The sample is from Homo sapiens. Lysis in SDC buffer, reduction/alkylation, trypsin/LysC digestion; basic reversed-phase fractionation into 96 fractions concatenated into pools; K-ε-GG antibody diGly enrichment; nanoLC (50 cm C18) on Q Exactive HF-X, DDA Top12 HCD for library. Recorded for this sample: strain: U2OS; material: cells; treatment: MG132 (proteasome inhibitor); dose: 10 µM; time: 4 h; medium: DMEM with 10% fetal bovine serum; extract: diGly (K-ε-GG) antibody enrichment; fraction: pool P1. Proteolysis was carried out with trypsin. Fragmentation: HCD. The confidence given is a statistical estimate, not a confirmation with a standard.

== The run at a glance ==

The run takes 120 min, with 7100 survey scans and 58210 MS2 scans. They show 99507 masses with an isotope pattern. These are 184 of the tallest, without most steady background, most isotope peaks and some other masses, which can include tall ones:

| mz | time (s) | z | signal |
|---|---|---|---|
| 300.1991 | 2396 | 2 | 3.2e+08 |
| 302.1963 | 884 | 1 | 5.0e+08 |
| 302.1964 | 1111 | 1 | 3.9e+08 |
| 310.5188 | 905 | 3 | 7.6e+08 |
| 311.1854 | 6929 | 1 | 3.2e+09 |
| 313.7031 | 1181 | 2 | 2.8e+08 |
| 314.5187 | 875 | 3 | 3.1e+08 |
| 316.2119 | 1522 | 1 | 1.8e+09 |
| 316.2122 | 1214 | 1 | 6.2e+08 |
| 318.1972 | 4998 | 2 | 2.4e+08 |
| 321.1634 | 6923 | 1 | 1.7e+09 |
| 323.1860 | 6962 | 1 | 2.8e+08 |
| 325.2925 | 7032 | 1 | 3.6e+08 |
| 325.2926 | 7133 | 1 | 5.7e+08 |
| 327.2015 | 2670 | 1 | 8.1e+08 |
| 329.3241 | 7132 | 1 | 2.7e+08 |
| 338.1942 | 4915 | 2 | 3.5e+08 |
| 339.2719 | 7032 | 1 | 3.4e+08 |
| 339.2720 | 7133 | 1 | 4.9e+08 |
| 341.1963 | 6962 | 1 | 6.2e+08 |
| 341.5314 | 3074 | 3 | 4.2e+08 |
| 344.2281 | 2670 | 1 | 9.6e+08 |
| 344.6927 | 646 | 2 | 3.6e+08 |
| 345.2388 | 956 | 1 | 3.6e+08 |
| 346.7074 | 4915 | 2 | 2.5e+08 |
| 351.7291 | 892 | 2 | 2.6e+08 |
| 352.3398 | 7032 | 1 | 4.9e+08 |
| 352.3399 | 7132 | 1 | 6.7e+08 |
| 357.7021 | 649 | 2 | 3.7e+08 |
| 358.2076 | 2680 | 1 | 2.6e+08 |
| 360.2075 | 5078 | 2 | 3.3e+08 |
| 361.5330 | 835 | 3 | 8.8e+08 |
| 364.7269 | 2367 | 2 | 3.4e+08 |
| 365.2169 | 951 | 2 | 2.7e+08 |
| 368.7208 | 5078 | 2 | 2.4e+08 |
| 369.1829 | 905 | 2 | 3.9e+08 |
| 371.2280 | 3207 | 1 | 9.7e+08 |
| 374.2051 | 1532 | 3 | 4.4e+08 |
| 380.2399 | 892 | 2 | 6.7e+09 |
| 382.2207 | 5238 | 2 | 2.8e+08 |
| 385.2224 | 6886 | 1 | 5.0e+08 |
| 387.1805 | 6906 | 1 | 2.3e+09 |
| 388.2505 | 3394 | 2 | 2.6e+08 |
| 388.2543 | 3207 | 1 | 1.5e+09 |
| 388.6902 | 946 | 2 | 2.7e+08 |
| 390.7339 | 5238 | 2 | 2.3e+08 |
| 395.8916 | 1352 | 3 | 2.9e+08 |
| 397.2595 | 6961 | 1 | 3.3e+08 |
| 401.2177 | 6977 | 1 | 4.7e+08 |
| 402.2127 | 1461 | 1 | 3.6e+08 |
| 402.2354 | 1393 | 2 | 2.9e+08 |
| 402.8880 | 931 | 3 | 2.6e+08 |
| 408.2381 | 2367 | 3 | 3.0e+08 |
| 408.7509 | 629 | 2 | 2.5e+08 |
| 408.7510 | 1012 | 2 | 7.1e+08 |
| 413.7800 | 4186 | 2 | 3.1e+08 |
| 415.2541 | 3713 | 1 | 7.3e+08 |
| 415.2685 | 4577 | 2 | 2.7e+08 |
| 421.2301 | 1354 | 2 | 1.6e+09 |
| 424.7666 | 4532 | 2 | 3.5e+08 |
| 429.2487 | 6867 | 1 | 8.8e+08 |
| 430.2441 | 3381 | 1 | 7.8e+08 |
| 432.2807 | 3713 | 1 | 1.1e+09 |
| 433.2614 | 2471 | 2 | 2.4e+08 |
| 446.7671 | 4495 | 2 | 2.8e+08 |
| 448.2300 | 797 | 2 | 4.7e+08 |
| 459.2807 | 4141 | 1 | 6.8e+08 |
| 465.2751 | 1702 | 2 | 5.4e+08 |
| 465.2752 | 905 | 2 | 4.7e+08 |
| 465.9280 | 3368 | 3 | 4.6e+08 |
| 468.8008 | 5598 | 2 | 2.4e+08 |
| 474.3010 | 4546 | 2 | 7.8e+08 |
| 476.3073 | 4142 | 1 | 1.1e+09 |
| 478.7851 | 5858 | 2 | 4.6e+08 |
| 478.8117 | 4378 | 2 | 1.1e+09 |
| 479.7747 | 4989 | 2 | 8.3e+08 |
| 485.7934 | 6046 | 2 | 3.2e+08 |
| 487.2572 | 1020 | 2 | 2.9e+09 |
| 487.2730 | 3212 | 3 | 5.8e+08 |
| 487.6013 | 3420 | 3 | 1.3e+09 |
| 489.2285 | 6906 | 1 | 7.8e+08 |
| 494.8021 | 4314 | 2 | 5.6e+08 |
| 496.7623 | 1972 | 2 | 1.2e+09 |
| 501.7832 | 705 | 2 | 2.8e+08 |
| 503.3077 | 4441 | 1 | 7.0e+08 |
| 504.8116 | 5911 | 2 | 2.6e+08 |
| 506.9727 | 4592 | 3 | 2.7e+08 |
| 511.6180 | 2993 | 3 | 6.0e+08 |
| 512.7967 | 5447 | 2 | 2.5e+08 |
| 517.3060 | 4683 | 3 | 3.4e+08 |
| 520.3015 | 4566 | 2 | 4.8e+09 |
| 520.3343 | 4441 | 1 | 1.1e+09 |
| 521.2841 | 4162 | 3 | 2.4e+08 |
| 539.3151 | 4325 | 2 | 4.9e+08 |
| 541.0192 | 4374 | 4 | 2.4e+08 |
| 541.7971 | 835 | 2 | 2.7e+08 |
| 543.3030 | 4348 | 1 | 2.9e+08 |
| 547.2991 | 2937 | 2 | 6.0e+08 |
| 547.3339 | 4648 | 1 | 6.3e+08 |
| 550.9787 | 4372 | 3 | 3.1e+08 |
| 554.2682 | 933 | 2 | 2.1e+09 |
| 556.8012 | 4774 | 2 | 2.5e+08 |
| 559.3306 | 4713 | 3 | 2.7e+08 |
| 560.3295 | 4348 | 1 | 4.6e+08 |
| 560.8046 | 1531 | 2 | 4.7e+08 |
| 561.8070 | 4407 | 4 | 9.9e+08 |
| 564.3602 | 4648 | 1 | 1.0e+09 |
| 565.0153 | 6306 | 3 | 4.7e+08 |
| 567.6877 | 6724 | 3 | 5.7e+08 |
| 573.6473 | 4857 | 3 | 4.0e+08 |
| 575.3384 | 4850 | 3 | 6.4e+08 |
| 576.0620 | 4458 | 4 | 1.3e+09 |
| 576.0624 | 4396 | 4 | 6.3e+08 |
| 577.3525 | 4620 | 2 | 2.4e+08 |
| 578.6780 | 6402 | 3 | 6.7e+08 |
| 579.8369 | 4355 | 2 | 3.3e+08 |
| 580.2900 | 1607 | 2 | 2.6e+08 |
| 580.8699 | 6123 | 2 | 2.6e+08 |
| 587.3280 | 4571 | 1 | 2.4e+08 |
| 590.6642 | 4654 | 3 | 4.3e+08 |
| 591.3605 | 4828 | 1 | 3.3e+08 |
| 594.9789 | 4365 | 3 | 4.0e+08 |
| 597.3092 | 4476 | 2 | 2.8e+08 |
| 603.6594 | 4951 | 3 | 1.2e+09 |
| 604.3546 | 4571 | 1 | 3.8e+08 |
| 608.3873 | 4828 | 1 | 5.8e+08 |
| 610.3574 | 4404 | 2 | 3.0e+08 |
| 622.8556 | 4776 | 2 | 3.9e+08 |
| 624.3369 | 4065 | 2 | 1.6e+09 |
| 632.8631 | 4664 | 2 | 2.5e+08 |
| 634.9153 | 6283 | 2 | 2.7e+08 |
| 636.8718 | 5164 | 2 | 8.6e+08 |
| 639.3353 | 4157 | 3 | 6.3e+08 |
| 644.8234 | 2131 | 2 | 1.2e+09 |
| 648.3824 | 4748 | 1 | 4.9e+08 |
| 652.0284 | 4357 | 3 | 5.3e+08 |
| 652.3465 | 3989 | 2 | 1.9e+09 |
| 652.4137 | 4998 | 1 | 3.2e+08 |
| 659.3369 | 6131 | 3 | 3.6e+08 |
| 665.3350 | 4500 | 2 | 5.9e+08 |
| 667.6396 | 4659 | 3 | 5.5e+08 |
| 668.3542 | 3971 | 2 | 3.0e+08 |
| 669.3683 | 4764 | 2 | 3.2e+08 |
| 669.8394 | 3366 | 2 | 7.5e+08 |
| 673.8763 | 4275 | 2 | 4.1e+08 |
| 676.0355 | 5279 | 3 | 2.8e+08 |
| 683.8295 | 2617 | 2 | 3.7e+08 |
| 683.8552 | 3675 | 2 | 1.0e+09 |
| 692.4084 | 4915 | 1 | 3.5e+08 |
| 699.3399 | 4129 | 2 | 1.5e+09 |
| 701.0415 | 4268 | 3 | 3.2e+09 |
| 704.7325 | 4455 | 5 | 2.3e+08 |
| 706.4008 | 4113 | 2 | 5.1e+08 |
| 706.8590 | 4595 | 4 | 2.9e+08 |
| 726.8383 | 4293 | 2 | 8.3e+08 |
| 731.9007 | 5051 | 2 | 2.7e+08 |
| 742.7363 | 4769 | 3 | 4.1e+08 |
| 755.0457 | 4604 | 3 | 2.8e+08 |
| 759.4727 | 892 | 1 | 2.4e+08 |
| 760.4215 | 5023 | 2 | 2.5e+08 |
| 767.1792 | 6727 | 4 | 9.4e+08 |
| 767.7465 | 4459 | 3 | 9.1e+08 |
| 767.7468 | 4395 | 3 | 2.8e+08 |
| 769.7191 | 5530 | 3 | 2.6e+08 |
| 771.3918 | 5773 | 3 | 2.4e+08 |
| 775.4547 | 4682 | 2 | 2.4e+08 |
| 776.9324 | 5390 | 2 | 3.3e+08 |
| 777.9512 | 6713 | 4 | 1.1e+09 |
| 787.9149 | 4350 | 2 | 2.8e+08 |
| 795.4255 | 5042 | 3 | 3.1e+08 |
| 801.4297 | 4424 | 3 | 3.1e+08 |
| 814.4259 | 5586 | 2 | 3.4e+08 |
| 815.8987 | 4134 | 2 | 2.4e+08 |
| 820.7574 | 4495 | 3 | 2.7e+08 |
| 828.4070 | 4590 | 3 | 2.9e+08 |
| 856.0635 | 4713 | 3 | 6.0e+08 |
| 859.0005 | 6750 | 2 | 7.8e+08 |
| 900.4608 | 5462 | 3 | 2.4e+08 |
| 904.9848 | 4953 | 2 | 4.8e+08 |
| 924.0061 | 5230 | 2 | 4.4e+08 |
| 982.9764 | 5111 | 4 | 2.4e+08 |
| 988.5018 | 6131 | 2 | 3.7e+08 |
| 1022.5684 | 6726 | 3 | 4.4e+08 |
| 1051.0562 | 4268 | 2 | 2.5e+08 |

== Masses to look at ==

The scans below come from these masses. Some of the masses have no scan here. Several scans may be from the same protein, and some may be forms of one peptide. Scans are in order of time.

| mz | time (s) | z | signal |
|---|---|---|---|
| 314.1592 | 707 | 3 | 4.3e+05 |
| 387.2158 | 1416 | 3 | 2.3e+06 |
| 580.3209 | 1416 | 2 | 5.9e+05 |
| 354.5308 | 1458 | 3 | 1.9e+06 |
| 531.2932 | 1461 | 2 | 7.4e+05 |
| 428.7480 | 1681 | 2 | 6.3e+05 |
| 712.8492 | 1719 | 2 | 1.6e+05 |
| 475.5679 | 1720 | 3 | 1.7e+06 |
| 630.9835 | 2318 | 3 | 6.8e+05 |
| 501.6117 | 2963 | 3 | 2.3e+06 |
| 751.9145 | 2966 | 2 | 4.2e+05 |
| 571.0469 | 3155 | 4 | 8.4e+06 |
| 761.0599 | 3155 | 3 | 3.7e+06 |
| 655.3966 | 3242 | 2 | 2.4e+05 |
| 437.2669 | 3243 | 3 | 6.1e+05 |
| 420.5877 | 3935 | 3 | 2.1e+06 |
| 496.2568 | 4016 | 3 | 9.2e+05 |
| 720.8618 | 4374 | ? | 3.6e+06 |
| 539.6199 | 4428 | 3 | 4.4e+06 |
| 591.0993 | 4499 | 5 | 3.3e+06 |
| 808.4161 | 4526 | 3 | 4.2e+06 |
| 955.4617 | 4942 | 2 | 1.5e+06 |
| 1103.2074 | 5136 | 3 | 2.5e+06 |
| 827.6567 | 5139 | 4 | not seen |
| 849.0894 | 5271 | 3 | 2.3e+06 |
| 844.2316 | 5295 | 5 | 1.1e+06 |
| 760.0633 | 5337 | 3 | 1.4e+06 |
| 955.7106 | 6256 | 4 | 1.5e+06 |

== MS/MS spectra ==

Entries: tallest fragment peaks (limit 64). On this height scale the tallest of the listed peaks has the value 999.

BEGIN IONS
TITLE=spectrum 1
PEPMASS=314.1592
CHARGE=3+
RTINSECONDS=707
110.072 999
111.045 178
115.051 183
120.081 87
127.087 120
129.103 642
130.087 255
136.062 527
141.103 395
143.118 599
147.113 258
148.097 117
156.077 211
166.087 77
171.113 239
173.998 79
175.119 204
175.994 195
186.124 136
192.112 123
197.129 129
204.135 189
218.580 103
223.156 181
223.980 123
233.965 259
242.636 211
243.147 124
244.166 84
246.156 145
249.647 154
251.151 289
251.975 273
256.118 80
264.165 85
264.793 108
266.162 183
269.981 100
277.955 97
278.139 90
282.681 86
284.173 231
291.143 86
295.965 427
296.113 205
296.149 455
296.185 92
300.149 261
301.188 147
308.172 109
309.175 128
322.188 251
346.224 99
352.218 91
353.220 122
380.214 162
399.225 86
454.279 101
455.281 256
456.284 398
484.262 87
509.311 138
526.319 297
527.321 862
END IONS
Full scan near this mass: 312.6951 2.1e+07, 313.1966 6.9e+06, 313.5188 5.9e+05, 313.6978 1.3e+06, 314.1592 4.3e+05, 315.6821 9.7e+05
Plausible peptides:
* NNIDTHAR, 98%
Protein: Nardilysin (NRDC, O43847)
Peak assignments: imm(H) 110.072, y5^2 300.149, y4^2 242.636, y1 175.119, y2 246.156, y3^2 192.112, y4 484.262, y5-H2O^2 291.143

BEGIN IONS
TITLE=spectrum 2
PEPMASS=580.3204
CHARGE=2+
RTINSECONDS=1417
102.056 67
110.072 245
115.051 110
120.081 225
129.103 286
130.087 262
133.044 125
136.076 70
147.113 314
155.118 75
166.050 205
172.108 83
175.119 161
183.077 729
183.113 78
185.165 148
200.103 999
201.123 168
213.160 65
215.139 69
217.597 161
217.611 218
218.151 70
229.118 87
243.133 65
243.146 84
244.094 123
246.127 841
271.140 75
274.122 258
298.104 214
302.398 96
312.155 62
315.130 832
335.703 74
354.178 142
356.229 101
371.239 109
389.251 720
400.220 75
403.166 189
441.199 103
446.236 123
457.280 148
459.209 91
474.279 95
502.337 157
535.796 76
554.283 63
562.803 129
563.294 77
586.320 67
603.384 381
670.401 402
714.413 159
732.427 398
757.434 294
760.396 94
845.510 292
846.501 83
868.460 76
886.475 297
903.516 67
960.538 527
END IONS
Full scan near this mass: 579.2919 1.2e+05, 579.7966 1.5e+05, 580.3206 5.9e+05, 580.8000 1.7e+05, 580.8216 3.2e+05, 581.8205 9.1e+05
Plausible peptides:
* AQDIETLK(gg)K, 99%
Protein: Transcription elongation factor SPT6 (SUPT6H, Q7KZ85)
Peak assignments: b2 200.103, b3 315.130, b2-NH3 183.077, y2 389.251, y7 960.538, y5 732.427, y4 603.384, y1 147.113, y6 845.510, y1-H2O 129.103, y1-NH3 130.087, b3-NH3 298.104, internal DI-CO 201.123, y5-H2O 714.413, y3 502.337, internal TLK(gg) 457.280, internal QD 244.094, y2-H2O 371.239, internal LK(gg) 356.229, internal DIET 459.209, internal DI 229.118, a2 172.108, y8-H2O^2 535.796, internal TL 215.139, imm(E) 102.056, internal ETLK(gg) 586.320, internal IE 243.133

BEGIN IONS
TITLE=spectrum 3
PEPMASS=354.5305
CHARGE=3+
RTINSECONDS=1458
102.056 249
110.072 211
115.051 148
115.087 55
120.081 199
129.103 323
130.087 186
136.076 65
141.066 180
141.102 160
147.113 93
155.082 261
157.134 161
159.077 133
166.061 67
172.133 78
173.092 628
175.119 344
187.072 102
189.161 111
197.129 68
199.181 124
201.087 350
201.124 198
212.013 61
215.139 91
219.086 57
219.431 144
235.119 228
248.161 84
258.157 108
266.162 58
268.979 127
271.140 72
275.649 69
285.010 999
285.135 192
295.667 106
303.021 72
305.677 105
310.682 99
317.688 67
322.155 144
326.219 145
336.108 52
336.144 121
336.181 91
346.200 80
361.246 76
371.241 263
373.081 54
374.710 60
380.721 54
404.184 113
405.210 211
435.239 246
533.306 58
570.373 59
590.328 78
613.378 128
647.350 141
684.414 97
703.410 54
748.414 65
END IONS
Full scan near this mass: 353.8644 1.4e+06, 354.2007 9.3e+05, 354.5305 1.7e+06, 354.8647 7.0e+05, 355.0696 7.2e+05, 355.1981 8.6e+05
Plausible peptides:
* AELAK(gg)IM(ox)R, 98%
Protein: Vacuolar protein sorting-associated protein 53 homolog (VPS53, Q5VIR6)
Peak assignments: a2 173.092, b2 201.087, y1 175.119, y3-CH4SO 371.241, imm(E) 102.056, y3 435.239, y2 322.155, y4-CH4SO 613.378, y2-CH4SO 258.157, y5-CH4SO 684.414, y5 748.414, y5^2 374.710

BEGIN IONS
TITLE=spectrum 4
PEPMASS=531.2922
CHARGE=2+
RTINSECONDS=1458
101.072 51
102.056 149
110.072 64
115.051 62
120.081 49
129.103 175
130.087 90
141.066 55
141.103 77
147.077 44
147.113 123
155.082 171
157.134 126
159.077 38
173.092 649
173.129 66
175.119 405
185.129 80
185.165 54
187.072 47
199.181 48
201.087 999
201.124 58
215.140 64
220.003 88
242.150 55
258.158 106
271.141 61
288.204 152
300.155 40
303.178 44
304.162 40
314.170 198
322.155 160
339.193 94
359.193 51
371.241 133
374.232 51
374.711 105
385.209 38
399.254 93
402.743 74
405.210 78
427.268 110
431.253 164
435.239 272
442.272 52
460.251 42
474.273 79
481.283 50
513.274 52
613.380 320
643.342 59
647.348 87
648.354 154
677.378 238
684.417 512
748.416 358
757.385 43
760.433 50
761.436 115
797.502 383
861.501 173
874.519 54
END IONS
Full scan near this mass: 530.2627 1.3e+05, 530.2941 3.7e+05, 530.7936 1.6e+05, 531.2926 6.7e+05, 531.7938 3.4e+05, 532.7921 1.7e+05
The same neutral mass as scan 3, at another charge and at about the same time. The peaks in common include scan 3's b2, y1, y2, y3, y5 and y5^2.
Plausible peptides:
* AELAK(gg)IM(ox)R, 99%
Protein: Vacuolar protein sorting-associated protein 53 homolog (VPS53, Q5VIR6)
Peak assignments: b2 201.087, a2 173.092, y5-CH4SO 684.417, y1 175.119, y6-CH4SO 797.502, y5 748.416, y4-CH4SO 613.380, y3 435.239, y4 677.378, b3 314.170, y6 861.501, y6^2 431.253, y2 322.155, imm(E) 102.056, y3-CH4SO 371.241, internal LA-CO 157.134, internal LAK(gg) 427.268, y2-CH4SO 258.158, y5^2 374.711, y4^2 339.193, y6-CH4SO^2 399.254, internal LA 185.129, b4 385.209

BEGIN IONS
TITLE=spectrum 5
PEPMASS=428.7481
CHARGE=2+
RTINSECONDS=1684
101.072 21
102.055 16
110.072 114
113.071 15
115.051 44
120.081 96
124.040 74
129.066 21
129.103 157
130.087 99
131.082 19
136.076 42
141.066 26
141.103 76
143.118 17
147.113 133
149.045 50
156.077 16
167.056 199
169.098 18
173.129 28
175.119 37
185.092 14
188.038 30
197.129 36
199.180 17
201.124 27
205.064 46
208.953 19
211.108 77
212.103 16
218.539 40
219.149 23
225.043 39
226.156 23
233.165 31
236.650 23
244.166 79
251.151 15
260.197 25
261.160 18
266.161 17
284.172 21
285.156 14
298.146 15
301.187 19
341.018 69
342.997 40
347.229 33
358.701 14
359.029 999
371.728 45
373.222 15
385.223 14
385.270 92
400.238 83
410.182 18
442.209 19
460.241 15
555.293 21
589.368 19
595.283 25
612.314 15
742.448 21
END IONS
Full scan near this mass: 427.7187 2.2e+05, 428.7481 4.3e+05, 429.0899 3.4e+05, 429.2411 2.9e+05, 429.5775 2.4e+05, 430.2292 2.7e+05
Plausible peptides:
* (pyro)-QVGKEKGK, 90%
Protein: Ribosomal protein uL24-like (RPL26L1, Q9UNX3) (or a close relative)
Peak assignments: y1-H2O 129.103, y1 147.113, y1-NH3 130.087, b2 211.108, imm(Q) 101.072, y5 589.368, imm(E) 102.055

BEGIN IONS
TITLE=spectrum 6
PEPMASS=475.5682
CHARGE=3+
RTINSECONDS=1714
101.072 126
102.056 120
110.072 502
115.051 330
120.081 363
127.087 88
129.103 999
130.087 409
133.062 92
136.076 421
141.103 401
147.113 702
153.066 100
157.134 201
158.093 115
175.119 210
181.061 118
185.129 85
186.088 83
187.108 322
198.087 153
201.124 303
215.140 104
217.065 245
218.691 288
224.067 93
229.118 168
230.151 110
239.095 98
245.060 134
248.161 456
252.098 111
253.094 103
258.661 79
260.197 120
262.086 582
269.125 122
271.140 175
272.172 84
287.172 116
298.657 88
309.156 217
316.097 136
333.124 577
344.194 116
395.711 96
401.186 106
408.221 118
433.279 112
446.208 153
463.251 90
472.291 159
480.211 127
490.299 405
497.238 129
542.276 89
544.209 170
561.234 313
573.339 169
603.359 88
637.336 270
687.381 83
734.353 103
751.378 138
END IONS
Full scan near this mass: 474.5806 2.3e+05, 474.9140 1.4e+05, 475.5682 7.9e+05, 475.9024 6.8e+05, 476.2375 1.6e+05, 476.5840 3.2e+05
Plausible peptides:
* M(ox)NALDLNM(ox)K(gg)TK, 99%
Protein: Heme oxygenase 2 (HMOX2, P30519)
Peak assignments: y1-H2O 129.103, y1 147.113, b2 262.086, b3 333.124, y2 248.161, y1-NH3 130.087, y3 490.299, b5 561.234, y4 637.336, b5-NH3 544.209, y4-CH4SO 573.339, y3-H2O 472.291, b2-CH4SO 198.087, b4 446.208, y5 751.378, b3-NH3 316.097, b2-NH3 245.060, b5-CH4SO 497.238, b3-CH4SO 269.125, y2-H2O 230.151, y5-NH3 734.353, y5-CH4SO 687.381

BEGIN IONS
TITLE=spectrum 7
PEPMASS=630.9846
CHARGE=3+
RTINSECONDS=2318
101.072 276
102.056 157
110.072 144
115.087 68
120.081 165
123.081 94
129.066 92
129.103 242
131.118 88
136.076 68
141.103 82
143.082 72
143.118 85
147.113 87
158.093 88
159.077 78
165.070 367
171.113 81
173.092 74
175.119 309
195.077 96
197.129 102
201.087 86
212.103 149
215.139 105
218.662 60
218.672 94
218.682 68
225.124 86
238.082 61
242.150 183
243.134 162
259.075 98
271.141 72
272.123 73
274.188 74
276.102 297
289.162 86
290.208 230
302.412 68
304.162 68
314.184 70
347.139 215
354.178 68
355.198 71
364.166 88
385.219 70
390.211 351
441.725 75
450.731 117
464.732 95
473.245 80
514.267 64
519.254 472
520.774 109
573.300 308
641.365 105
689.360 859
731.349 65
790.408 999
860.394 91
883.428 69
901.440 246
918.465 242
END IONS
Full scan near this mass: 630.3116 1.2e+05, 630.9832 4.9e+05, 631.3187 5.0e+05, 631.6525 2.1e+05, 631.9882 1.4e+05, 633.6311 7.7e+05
Plausible peptides:
* M(ox)QAK(gg)AAELQTGLETNR, 99%
Protein: Centrosomal protein of 57 kDa (CEP57, Q86XR8)
Peak assignments: y7 790.408, y6 689.360, y4 519.254, y3 390.211, y1 175.119, b2 276.102, imm(Q) 101.072, y8-NH3 901.440, y8 918.465, b3 347.139, internal LQ 242.150, internal EL 243.134, imm(E) 102.056, b2-CH4SO 212.103, y8-H2O^2 450.731, internal EL-CO 215.139, b2-NH3 259.075, b7 860.394, y1-NH3 158.093, internal EL-H2O 225.124, internal AE 201.087, y2 289.162, internal GL-CO 143.118, internal GL 171.113, internal TG 159.077, internal AE-CO 173.092, internal AAE 272.123, internal AA 143.082, internal AK(gg) 314.184, internal AK(gg)A 385.219, internal AA-CO 115.087, b6 731.349, internal K(gg)AAE 514.267

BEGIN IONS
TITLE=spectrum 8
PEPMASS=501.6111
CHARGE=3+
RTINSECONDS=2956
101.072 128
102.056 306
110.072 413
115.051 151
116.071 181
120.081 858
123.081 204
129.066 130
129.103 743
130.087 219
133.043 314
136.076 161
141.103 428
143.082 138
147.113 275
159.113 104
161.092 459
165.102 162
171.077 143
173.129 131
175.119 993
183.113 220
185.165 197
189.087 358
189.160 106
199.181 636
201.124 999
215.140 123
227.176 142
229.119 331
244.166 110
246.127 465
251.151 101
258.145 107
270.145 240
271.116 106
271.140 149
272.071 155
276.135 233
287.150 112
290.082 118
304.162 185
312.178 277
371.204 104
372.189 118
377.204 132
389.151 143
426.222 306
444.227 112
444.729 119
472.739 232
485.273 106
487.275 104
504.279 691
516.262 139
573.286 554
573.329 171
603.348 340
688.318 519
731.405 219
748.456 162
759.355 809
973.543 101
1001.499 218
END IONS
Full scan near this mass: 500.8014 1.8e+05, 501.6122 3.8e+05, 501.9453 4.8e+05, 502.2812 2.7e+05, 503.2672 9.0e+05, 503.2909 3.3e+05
Plausible peptides:
* TSVLEK(gg)QVSLER, 99%
Protein: Centrosomal protein of 57 kDa (CEP57, Q86XR8)
Peak assignments: y1 175.119, y4 504.279, a2 161.092, b2 189.087, y5 603.348, imm(E) 102.056, b3-H2O 270.145, y6 731.405, y2 304.162, b2-H2O 171.077, imm(Q) 101.072, internal LEK(gg) 485.273, y7^2 487.275, y7 973.543

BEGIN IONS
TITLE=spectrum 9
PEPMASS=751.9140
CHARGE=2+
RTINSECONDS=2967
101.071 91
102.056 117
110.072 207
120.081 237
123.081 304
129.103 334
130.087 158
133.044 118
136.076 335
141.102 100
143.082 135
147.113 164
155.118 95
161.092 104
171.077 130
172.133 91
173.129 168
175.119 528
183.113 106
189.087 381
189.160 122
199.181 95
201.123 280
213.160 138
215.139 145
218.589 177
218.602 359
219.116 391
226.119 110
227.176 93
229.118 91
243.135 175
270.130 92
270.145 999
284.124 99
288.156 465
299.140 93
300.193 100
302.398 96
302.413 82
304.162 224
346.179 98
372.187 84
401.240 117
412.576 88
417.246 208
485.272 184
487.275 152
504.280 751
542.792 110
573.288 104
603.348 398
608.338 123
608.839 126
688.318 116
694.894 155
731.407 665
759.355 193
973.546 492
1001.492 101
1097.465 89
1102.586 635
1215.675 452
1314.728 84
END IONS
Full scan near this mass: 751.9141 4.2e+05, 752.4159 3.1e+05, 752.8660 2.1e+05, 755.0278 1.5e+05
The same neutral mass as scan 8, in a different charge state and at about the same time. Shared peaks include scan 8's b2, y1, y2, y4, y5, y6, y7 and y7^2.
Plausible peptides:
* TSVLEK(gg)QVSLER, 99%
Protein: Centrosomal protein of 57 kDa (CEP57, Q86XR8)
Peak assignments: b3-H2O 270.145, y4 504.280, y6 731.407, y8 1102.586, y1 175.119, y7 973.546, b3 288.156, y9 1215.675, y5 603.348, b2 189.087, internal SL 201.123, y2 304.162, y3 417.246, internal LEK(gg) 485.272, internal LE 243.135, internal SL-CO 173.129, y7^2 487.275, internal LE-CO 215.139, internal VL 213.160, b2-H2O 171.077, y9^2+i 608.839, y9^2 608.338, imm(E) 102.056, b4 401.240, y8-H2O^2 542.792, internal SL-H2O 183.113, a2 161.092, internal SVL 300.193, imm(Q) 101.071, internal EK(gg) 372.187, y10 1314.728

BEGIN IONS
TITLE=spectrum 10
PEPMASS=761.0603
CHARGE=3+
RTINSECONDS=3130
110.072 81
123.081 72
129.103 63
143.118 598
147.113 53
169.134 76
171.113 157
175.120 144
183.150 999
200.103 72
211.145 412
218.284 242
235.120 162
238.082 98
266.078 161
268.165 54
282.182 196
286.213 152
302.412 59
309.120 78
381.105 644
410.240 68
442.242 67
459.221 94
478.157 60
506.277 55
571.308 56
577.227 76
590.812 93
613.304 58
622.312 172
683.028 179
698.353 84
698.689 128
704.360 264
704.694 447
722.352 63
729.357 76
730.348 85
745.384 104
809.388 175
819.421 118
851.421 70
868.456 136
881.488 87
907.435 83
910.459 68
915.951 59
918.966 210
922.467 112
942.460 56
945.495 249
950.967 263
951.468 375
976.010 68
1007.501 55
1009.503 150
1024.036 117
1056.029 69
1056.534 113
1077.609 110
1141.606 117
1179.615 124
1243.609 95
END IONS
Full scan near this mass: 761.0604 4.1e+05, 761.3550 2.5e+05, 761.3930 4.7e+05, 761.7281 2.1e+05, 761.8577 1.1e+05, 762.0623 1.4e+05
Plausible peptides:
* AVPIAQK(gg)SEPHSLSSEALM(ox)R, 99%
Protein: Diablo IAP-binding mitochondrial protein (DIABLO, Q9NR28)
Peak assignments: a2 143.118, y18^3+i 704.694, y16^2+i 951.468, y18^3 704.360, y16^2 950.967, y16-CH4SO^2 918.966, internal PIA 282.182, y7 809.388, y11^2 622.312, b2 171.113, y9 1009.503, y1 175.120, y11-CH4SO 1179.615, y14-CH4SO^2 819.421, y18-CH4SO^2 1024.036, y18^2+i 1056.534, y8 922.467, y7-CH4SO 745.384, y11 1243.609, internal K(gg)SE 459.221, y13^2 730.348, y13-CH4SO^2 698.353, imm(H) 110.072, y14^2 851.421, y18^2 1056.029, internal PIAQ 410.240, internal AQK(gg) 442.242, y6 722.352, y11-H2O^2 613.304, y16-NH3^2 942.460, y17^2 1007.501, y4 506.277, b3 268.165

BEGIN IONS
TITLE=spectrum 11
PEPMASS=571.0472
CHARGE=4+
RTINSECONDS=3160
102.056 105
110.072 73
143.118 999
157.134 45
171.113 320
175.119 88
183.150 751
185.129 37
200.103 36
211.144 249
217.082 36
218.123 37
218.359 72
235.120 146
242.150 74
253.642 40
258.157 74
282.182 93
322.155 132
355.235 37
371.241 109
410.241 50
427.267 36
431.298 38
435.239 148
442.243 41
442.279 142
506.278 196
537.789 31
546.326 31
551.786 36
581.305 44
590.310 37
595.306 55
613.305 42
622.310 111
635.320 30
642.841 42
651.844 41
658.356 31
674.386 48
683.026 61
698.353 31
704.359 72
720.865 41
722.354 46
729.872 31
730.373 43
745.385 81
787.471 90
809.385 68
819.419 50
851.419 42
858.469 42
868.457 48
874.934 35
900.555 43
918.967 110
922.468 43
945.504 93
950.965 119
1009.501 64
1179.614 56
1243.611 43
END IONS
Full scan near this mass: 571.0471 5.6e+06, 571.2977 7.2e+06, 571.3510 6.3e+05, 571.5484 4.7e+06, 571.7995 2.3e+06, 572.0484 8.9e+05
The same neutral mass as scan 10, in a different charge state. Recurring here: that scan's y7, y8, y9, y11, y11^2, y14^2, y16^2 and y18^3.
Plausible peptides:
* AVPIAQK(gg)SEPHSLSSEALM(ox)R, 99%
Protein: Diablo IAP-binding mitochondrial protein (DIABLO, Q9NR28)
Peak assignments: a2 143.118, internal PI-CO 183.150, b2 171.113, internal PI 211.144, y4 506.278, y3 435.239, internal PH 235.120, y4-CH4SO 442.279, y2 322.155, y16^2 950.965, y11^2 622.310, y16-CH4SO^2 918.967, y3-CH4SO 371.241, imm(E) 102.056, internal PIA 282.182, y9-CH4SO 945.504, y1 175.119, y7-CH4SO 745.385, y2-CH4SO 258.157, imm(H) 110.072, y18^3 704.359, y7 809.385, y9 1009.501, y11-CH4SO 1179.614, internal PIAQ 410.241, y14-CH4SO^2 819.419, y6 722.354, internal IA-CO 157.134, y8 922.468, y11 1243.611, y14^2 851.419, y11-H2O^2 613.305, y8-CH4SO 858.469, internal AQK(gg) 442.243, y4^2 253.642, y11-CH4SO^2 590.310, internal IA 185.129, y3^2 218.123, internal AQ 200.103, internal SE 217.082, y6-CH4SO 658.356, y5 635.320

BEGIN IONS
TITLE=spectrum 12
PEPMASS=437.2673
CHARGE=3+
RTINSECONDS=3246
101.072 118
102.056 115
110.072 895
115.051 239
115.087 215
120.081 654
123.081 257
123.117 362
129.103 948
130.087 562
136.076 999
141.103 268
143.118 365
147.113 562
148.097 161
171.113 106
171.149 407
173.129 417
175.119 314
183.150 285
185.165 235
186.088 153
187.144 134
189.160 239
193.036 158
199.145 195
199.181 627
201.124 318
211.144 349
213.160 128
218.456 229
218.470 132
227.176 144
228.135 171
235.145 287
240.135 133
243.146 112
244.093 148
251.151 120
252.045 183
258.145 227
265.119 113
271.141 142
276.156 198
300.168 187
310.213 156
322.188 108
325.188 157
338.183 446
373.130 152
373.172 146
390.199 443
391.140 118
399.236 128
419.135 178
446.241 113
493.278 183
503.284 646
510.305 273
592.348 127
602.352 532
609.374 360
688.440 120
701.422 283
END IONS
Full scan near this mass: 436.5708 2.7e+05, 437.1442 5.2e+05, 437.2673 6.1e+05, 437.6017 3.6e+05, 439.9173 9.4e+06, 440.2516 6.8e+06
Plausible peptides:
* GK(gg)PLVVVINEK, 99%
Protein: UDP-N-acetylglucosamine transferase subunit ALG13 (ALG13, Q9NP73)
Peak assignments: y1-H2O 129.103, y4 503.284, y1-NH3 130.087, y1 147.113, y5 602.352, y3 390.199, b5 609.374, y6 701.422, b4 510.305, y2-H2O 258.145, y2 276.156, b2 300.168, b4-NH3 493.278, internal PLV 310.213, y3-NH3 373.172, b5-NH3 592.348, imm(E) 102.056

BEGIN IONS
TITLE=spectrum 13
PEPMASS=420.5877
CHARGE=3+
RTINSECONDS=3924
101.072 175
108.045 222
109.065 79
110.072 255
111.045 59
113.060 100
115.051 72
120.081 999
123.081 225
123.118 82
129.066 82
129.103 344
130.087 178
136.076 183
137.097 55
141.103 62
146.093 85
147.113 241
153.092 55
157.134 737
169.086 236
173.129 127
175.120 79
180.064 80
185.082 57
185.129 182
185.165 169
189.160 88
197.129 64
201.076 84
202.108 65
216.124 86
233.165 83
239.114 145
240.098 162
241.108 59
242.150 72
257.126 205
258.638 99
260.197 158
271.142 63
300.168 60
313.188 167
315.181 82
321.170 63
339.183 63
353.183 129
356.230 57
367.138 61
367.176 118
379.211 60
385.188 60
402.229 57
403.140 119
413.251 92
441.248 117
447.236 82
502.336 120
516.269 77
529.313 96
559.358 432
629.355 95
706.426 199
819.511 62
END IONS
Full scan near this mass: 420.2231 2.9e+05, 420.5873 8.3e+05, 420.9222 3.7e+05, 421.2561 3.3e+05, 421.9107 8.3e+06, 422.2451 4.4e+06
Plausible peptides:
* AIQQLFGK(gg)IK, 99%
Protein: Vacuolar protein sorting-associated protein 53 homolog (VPS53, Q5VIR6)
Peak assignments: imm(F) 120.081, a2 157.134, y4 559.358, y1-H2O 129.103, y1 147.113, y5 706.426, b2 185.129, y1-NH3 130.087, imm(Q) 101.072, b3 313.188, y2 260.197, y3 502.336, b4 441.248, a4 413.251, internal FGK(gg) 447.236, y6 819.511

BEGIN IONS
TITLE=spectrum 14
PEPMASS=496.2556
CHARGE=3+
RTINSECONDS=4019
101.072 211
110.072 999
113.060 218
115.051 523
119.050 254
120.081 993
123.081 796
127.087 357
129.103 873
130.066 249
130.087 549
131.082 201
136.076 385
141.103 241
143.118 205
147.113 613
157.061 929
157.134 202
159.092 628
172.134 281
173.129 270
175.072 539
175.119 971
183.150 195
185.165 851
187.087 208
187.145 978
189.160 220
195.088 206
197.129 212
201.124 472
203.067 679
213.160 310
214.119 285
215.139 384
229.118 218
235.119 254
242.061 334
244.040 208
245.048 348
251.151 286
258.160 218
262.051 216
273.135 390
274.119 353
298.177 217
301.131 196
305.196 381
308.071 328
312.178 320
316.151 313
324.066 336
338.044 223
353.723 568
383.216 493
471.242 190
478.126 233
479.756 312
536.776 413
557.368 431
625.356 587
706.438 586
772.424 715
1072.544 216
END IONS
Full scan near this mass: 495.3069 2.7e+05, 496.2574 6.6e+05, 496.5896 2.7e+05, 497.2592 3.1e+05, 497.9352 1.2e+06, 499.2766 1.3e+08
Plausible peptides:
* SDLVNWFK(gg)AHR, 99%
Protein: Nardilysin (NRDC, O43847)
Peak assignments: imm(H) 110.072, imm(F) 120.081, y1 175.119, y5 772.424, b2 203.067, imm(W) 159.092, y4 625.356, a2 175.072, y3 383.216, y7^2 536.776, y2 312.178, b3 316.151, y6^2 479.756, y7 1072.544, y6-NH3^2 471.242

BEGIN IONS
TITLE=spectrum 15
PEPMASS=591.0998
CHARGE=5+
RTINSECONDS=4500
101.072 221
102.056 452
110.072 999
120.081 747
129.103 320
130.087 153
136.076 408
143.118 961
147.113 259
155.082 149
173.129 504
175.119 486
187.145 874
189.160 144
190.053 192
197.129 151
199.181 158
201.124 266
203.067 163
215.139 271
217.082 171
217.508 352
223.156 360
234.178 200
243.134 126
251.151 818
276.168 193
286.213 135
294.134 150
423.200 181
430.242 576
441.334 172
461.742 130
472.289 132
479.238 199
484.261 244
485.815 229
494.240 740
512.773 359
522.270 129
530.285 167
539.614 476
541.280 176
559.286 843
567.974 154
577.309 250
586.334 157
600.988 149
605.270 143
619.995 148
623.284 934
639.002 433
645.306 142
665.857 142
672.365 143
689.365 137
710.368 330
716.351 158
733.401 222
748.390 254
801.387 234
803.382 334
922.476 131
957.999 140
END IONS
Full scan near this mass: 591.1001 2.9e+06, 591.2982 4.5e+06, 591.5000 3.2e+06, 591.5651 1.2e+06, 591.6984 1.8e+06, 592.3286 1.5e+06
Plausible peptides:
* HLTTSITTLNHLHM(ox)LAGGVDSLEAM(ox)TR, 90%
Protein: Vacuolar protein sorting-associated protein 53 homolog (VPS53, Q5VIR6)
Peak assignments: imm(H) 110.072, y5 623.284, y5-CH4SO 559.286, b2 251.151, y4 494.240, y4-CH4SO 430.242, y1 175.119, b14^3 539.614, imm(E) 102.056, b18^3 639.002, a2 223.156, b20^3 710.368, b15^3 577.309, y2 276.168, y3 423.200, b16^3 600.988, b17^3 619.995, y5-H2O 605.270, y6-CH4SO 672.365, b18^2 957.999, b5-H2O 522.270

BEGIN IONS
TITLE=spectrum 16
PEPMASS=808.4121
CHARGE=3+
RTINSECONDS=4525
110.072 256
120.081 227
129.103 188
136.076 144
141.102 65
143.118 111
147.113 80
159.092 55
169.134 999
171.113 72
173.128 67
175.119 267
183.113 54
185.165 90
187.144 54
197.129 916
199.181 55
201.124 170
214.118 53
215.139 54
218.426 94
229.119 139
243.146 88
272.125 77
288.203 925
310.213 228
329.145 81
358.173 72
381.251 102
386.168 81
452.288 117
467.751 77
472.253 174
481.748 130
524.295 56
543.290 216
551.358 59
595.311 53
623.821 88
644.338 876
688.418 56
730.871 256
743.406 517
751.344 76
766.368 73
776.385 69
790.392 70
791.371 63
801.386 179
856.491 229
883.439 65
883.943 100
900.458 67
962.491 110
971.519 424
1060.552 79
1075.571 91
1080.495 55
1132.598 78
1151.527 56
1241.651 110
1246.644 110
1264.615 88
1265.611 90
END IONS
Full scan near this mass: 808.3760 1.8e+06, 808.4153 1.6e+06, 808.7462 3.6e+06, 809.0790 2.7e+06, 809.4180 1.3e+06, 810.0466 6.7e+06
Plausible peptides:
* TTLNHLHMLAGGVDSLEAMTRR, 60%
Protein: Vacuolar protein sorting-associated protein 53 homolog (VPS53, Q5VIR6), if the peptide is right
Peak assignments: y1 175.119, b14^2 730.871, imm(H) 110.072, b12 1246.644, b12^2 623.821, b10 1132.598, b11^2 595.311

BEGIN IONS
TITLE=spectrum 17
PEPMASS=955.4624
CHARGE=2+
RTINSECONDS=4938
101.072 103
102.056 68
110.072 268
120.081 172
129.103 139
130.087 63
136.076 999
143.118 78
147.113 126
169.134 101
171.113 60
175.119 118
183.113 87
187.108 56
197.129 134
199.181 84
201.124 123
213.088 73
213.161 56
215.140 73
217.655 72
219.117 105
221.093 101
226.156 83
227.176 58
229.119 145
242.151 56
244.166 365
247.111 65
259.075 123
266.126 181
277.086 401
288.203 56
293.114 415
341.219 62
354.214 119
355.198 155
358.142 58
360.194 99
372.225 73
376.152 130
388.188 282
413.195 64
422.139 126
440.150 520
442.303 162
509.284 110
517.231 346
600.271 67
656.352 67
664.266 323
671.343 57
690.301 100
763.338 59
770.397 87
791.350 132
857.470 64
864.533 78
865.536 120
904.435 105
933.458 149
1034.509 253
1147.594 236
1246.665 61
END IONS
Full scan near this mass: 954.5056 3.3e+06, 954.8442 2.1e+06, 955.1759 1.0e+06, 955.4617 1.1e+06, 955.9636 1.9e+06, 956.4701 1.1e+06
Plausible peptides:
* (pyro)-QLYEM(ox)VLTYNFHQPK, 99%
Protein: Tripeptidyl-peptidase 2 (TPP2, P29144)
Peak assignments: imm(Y) 136.076, internal YEM(ox) 440.150, internal YE 293.114, internal EM(ox) 277.086, y2 244.166, b4 517.231, b5 664.266, b3 388.188, imm(H) 110.072, y8 1034.509, y9 1147.594, internal HQ 266.126, imm(F) 120.081, y3-NH3 355.198, y7 933.458, y1-H2O 129.103, a2 197.129, internal EM(ox)V 376.152, internal YEM(ox)-H2O 422.139, y1 147.113, internal EM(ox)-H2O 259.075, y3-H2O 354.214, y4 509.284, internal M(ox)V-CO 219.117, imm(Q) 101.072, a3 360.194, y6 770.397, y2-H2O 226.156, internal LT 215.140, y3 372.225, imm(E) 102.056, b5-CH4SO 600.271, y5 656.352, internal M(ox)V 247.111, internal FHQ 413.195, y1-NH3 130.087, y10 1246.665, b6 763.338, internal EM(ox)V-H2O 358.142, internal VL 213.161

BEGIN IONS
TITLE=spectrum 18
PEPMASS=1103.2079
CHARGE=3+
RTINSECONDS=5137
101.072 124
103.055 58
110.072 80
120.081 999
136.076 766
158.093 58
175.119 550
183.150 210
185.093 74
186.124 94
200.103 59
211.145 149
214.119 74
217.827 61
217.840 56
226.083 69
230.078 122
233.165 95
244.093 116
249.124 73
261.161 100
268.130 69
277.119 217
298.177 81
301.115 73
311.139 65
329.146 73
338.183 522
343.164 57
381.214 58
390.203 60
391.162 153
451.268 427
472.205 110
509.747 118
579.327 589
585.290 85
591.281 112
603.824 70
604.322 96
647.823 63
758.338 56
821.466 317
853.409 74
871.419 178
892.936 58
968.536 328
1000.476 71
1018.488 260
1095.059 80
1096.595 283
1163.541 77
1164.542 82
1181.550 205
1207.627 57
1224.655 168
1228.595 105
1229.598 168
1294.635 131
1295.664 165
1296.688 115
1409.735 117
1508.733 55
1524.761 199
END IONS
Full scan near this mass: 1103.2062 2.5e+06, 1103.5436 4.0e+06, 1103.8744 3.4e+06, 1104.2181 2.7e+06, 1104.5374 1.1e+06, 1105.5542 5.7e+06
Plausible peptides:
* LPSTGEGTQFYLFENVDNAQQFK(gg)QLYR, 99%
Protein: Heme oxygenase 2 (HMOX2, P30519)
Peak assignments: imm(F) 120.081, imm(Y) 136.076, y4 579.327, y1 175.119, y2 338.183, y3 451.268, y6 968.536, y5 821.466, y7 1096.595, b10 1018.488, internal FE 277.119, a2 183.150, b11 1181.550, y11 1524.761, b9 871.419, y8 1224.655, internal FEN 391.162, b2 211.145, b12 1294.635, imm(Q) 101.072, internal DN 230.078, y10 1409.735, internal EN 244.093, internal PSTGE 472.205, internal LF 261.161, y8-NH3^2 604.322, internal LF-CO 233.165, internal NV-CO 186.124, b6 585.290, b11-H2O+i 1164.542, b3 298.177, b11-H2O 1163.541, internal PS 185.093, b9-H2O 853.409, internal NV 214.119, internal NVD 329.146, internal DNA 301.115, internal FE-CO 249.124, b10-H2O 1000.476, internal EN-H2O 226.083, internal FY 311.139, internal LFE 390.203, internal AQ 200.103, b4-H2O 381.214, y1-NH3 158.093, internal ENV 343.164, y8-NH3 1207.627

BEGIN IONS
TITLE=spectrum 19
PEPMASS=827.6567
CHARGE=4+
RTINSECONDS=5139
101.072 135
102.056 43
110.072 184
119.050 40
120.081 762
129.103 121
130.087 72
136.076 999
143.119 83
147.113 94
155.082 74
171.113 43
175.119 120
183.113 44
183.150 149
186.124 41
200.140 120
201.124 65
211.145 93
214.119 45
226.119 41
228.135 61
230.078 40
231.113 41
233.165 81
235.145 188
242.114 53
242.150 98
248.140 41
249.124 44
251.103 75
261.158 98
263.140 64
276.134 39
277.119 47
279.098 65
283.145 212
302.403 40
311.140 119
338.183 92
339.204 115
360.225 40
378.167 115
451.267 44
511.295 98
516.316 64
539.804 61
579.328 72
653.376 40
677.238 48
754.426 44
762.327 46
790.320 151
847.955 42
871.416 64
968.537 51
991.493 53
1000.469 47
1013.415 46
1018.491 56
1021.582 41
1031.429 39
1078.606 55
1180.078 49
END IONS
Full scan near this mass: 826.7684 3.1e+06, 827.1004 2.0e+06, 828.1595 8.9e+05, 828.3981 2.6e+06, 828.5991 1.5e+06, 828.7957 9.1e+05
The same neutral mass as scan 18, at another charge and at about the same time. The peaks in common include scan 18's b2, b9, b10, y1, y2, y3, y4 and y6.
Plausible peptides:
* LPSTGEGTQFYLFENVDNAQQFK(gg)QLYR, 90%
Protein: Heme oxygenase 2 (HMOX2, P30519)
Peak assignments: imm(Y) 136.076, imm(F) 120.081, internal FY-CO 283.145, a2 183.150, imm(Q) 101.072, y1 175.119, internal FY 311.140, internal LF 261.158, internal QL 242.150, b2 211.145, y2 338.183, internal LF-CO 233.165, y4 579.328, b9 871.416, b10 1018.491, y6 968.537, internal FE 277.119, b10-H2O 1000.469, internal NV 214.119, internal FE-CO 249.124, y3 451.267, imm(E) 102.056, internal QF-CO 248.140, internal NV-CO 186.124, internal DN 230.078, internal QF 276.134

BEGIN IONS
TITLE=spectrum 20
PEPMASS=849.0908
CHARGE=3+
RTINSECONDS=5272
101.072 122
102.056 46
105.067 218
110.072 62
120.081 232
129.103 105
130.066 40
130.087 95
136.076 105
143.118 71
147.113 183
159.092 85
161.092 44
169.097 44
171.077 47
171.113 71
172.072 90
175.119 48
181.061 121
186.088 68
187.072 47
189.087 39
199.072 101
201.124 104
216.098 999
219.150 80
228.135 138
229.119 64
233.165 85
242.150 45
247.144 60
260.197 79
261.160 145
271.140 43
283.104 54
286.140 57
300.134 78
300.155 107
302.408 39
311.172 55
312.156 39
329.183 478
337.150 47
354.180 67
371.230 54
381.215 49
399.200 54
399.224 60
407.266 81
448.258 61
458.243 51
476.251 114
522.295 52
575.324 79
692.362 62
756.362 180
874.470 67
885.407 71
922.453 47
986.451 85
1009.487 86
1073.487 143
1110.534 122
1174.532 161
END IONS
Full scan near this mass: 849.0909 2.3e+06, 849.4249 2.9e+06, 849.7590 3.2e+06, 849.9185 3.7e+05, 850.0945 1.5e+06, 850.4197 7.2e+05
Plausible peptides:
* SQLFVEGLVQGNVTSTESM(ox)DFLK, 99%
Protein: Nardilysin (NRDC, O43847)
Peak assignments: b2 216.098, b3 329.183, imm(F) 120.081, y1 147.113, y6 756.362, y10 1174.532, internal LF 261.160, y9 1073.487, internal VQ 228.135, imm(Q) 101.072, y10-CH4SO 1110.534, b4 476.251, internal EGL 300.155, y1-H2O 129.103, internal VT 201.124, b2-NH3 199.072, y1-NH3 130.087, internal GN 172.072, y9-CH4SO 1009.487, y8 986.451, internal LF-CO 233.165, y3 407.266, internal FV-CO 219.150, b5 575.324, y2 260.197, internal QGN 300.134, internal GL-CO 143.118, y7 885.407, internal GL 171.113, internal QG 186.088, b8 874.470, internal VE 229.119, y6-CH4SO 692.362, a4 448.258, internal VEGL 399.224, internal FV 247.144, internal VEG 286.140, b3-H2O 311.172, internal VQGN 399.200, y4 522.295, b4-H2O 458.243, internal TS-H2O 171.077, y8-CH4SO 922.453, internal EG 187.072, imm(E) 102.056, internal QL 242.150, internal TS-CO 161.092, internal GNV 271.140, internal TS 189.087, b3-NH3 312.156

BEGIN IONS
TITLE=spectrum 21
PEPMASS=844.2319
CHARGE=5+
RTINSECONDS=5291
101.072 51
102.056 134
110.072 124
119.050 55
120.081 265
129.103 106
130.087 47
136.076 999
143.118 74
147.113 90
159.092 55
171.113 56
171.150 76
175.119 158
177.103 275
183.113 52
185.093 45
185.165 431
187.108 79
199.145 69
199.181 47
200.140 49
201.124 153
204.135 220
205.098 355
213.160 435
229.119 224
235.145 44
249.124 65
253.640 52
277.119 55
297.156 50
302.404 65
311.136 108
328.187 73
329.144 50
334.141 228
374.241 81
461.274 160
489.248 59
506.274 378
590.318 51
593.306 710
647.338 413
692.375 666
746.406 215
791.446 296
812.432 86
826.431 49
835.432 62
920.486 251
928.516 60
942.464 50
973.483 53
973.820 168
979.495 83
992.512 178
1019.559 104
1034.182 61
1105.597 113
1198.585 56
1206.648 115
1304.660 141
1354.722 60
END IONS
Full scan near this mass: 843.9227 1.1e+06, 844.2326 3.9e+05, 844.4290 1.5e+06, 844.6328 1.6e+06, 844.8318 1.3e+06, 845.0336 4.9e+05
Plausible peptides:
* VLVDGEEHVGFLK(gg)TDGSFVVHDIPSGSYVVEVVSPAYR, 90%
Protein: Endoplasmic reticulum membrane protein complex subunit 7 (EMC7, Q9NPA0)
Peak assignments: imm(Y) 136.076, y5 593.306, y6 692.375, b2 213.160, a2 185.165, y4 506.274, y7 791.446, imm(F) 120.081, y8 920.486, internal DI 229.119, y1 175.119, internal DI-CO 201.124, b23^2 1304.660, imm(E) 102.056, imm(H) 110.072, y9 1019.559, b27^3 979.495, internal VS 187.108, internal VV-CO 171.150, internal LVD 328.187, internal VV 199.145, y4-NH3 489.248, y4^2 253.640, internal PSGS 329.144, y5^2 297.156, internal PS 185.093
Probable co-eluting peptide: GFEFTLM(ox)VVGESGLGK/2 at m/z 843.93, with y1 147.113, y2 204.135, b2 205.098, b3 334.141, y4 374.241, y5 461.274, y6 590.318, y7 647.338, y8 746.406, y10 992.512, y11 1105.597, y12 1206.648

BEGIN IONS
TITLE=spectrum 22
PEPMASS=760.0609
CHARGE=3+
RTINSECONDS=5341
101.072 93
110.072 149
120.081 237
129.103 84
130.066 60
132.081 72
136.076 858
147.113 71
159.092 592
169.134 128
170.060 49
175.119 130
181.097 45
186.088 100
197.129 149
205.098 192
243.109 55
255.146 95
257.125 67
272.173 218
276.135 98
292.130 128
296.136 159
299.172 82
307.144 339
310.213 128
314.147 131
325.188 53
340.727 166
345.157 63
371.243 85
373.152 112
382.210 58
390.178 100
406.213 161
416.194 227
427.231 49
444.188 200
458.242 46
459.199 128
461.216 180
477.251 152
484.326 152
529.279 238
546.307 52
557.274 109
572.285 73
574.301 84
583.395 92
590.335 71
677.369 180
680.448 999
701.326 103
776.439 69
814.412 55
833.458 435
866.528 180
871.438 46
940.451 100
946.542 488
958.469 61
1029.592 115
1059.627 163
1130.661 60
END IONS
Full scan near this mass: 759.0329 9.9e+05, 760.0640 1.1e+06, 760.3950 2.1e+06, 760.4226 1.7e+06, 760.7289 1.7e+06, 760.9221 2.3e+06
Plausible peptides:
* SAHYIELGSYQYWPVLVPR, 99%
Protein: Progestin and adipoQ receptor family member 3 (PAQR3, Q6TCH7)
Peak assignments: y6 680.448, imm(Y) 136.076, imm(W) 159.092, y2 272.173, y7 866.528, y6^2 340.727, b3 296.136, y4 484.326, internal PV 197.129, imm(H) 110.072, y1 175.119, b4 459.199, internal YQ 292.130, internal PVL 310.213, internal PV-CO 169.134, y8 1029.592, b6 701.326, b9-H2O 940.451, y2-NH3 255.146, imm(Q) 101.072, y5 583.395, y3 371.243, b5 572.285, b9 958.469, b7 814.412, b8 871.438
Probable co-eluting peptide: FGANAILGVSLAVC(cam)K/2 at m/z 760.42, with y1 147.113, b2 205.098, b3 276.135, y2 307.144, b4 390.178, y3 406.213, b5 461.216, y4 477.251, b6 574.301, y5 590.335, y6 677.369, y7 776.439, y8 833.458, y9 946.542, y10 1059.627, y11 1130.661

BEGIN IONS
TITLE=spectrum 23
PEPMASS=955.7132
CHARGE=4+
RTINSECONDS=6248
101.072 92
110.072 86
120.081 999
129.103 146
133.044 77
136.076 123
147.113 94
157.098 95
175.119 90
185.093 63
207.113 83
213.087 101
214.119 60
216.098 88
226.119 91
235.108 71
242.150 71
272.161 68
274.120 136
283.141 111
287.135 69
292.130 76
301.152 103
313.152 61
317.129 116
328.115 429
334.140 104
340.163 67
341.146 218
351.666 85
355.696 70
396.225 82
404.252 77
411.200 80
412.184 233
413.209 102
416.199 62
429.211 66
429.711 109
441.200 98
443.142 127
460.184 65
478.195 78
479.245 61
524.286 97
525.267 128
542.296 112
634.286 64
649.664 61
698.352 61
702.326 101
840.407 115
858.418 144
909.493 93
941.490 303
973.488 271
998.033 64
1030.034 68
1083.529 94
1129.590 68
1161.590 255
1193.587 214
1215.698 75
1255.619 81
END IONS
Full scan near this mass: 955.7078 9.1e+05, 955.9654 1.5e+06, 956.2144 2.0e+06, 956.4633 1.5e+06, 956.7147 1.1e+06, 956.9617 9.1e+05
Plausible peptides:
* QSAAALC(cam)VGVGSFADPDDLPGLAHFLEHM(ox)VFM(ox)GSLK, 90%
Protein: Nardilysin (NRDC, O43847)
Peak assignments: imm(F) 120.081, internal DPD 328.115, y17-CH4SO^2 941.490, y17^2 973.488, y21-CH4SO^2 1161.590, b5-NH3 412.184, b4-NH3 341.146, y21^2 1193.587, y1-H2O 129.103, b9 858.418, internal GSF-H2O 274.120, b6-NH3 525.267, internal DPDD 443.142, internal C(cam)VG 317.129, b9-H2O 840.407, b6 542.296, internal FAD 334.140, internal SAAA 301.152, internal DP 213.087, b7 702.326, internal PDDL 441.200, b6-H2O 524.286, internal VG 157.098, y1 147.113, b12-H2O 1083.529, a1 101.072, b2 216.098, imm(H) 110.072, internal SF-CO 207.113, b5-H2O 411.200, imm(C(cam)) 133.044, y4 404.252, internal GSF 292.130, internal SF 235.108, internal GLA 242.150, b3 287.135, y18^2 1030.034, b4-H2O 340.163, b5 429.211, y18-CH4SO^2 998.033, internal DP-CO 185.093, internal AALC(cam) 416.199, y6 698.352, internal AAA 214.119

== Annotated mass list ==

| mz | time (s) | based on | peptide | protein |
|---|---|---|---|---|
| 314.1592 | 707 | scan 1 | NNIDTHAR | NRDC |
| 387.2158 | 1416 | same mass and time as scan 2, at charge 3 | AQDIETLK(gg)K | SUPT6H |
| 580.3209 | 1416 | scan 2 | AQDIETLK(gg)K | SUPT6H |
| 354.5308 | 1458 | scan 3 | AELAK(gg)IM(ox)R | VPS53 |
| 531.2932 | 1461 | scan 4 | AELAK(gg)IM(ox)R | VPS53 |
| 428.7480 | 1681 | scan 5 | (pyro)-QVGKEKGK | RPL26L1 (or a close relative) |
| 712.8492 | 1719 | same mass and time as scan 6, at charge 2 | M(ox)NALDLNM(ox)K(gg)TK | HMOX2 |
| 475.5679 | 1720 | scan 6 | M(ox)NALDLNM(ox)K(gg)TK | HMOX2 |
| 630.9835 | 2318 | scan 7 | M(ox)QAK(gg)AAELQTGLETNR | CEP57 |
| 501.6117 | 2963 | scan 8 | TSVLEK(gg)QVSLER | CEP57 |
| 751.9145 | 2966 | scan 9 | TSVLEK(gg)QVSLER | CEP57 |
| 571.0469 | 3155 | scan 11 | AVPIAQK(gg)SEPHSLSSEALM(ox)R | DIABLO |
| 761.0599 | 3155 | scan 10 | AVPIAQK(gg)SEPHSLSSEALM(ox)R | DIABLO |
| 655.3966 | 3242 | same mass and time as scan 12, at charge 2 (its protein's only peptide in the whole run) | GK(gg)PLVVVINEK | ALG13 (rests on one peptide) |
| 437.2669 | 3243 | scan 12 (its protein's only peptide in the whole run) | GK(gg)PLVVVINEK | ALG13 (rests on one peptide) |
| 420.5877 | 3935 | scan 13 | AIQQLFGK(gg)IK | VPS53 |
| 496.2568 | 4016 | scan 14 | SDLVNWFK(gg)AHR | NRDC |
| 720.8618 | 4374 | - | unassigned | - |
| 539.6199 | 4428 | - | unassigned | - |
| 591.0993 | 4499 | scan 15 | HLTTSITTLNHLHM(ox)LAGGVDSLEAM(ox)TR | VPS53 |
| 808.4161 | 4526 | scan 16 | TTLNHLHMLAGGVDSLEAMTRR (uncertain) | VPS53, if the peptide is right |
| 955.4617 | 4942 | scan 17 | (pyro)-QLYEM(ox)VLTYNFHQPK | TPP2 |
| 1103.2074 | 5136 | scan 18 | LPSTGEGTQFYLFENVDNAQQFK(gg)QLYR | HMOX2 |
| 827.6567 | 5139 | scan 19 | LPSTGEGTQFYLFENVDNAQQFK(gg)QLYR | HMOX2 |
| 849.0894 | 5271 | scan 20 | SQLFVEGLVQGNVTSTESM(ox)DFLK | NRDC |
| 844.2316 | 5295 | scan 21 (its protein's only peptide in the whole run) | VLVDGEEHVGFLK(gg)TDGSFVVHDIPSGSYVVEVVSPAYR | EMC7 (rests on one peptide) |
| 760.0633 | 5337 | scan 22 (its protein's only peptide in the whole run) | SAHYIELGSYQYWPVLVPR | PAQR3 (rests on one peptide) |
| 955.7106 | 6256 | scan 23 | QSAAALC(cam)VGVGSFADPDDLPGLAHFLEHM(ox)VFM(ox)GSLK | NRDC |

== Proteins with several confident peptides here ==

- Scans 1, 14, 20 and 23: 4 peptides of Nardilysin (NRDC, O43847). These scans cover residues 210-245, 358-365, 853-875 and 1066-1076 of its 1151 residues.
- Scans 3, 4, 13 and 15: 3 peptides of Vacuolar protein sorting-associated protein 53 homolog (VPS53, Q5VIR6). These scans cover residues 103-112, 141-167 and 326-333 of its 832 residues. Scan 16 may belong here too.
- Scans 6, 18 and 19: 2 peptides of Heme oxygenase 2 (HMOX2, P30519). These scans cover residues 177-203 and 206-216 of its 316 residues.
- Scans 7, 8 and 9: 2 peptides of Centrosomal protein of 57 kDa (CEP57, Q86XR8). These scans cover residues 162-173 and 227-242 of its 500 residues.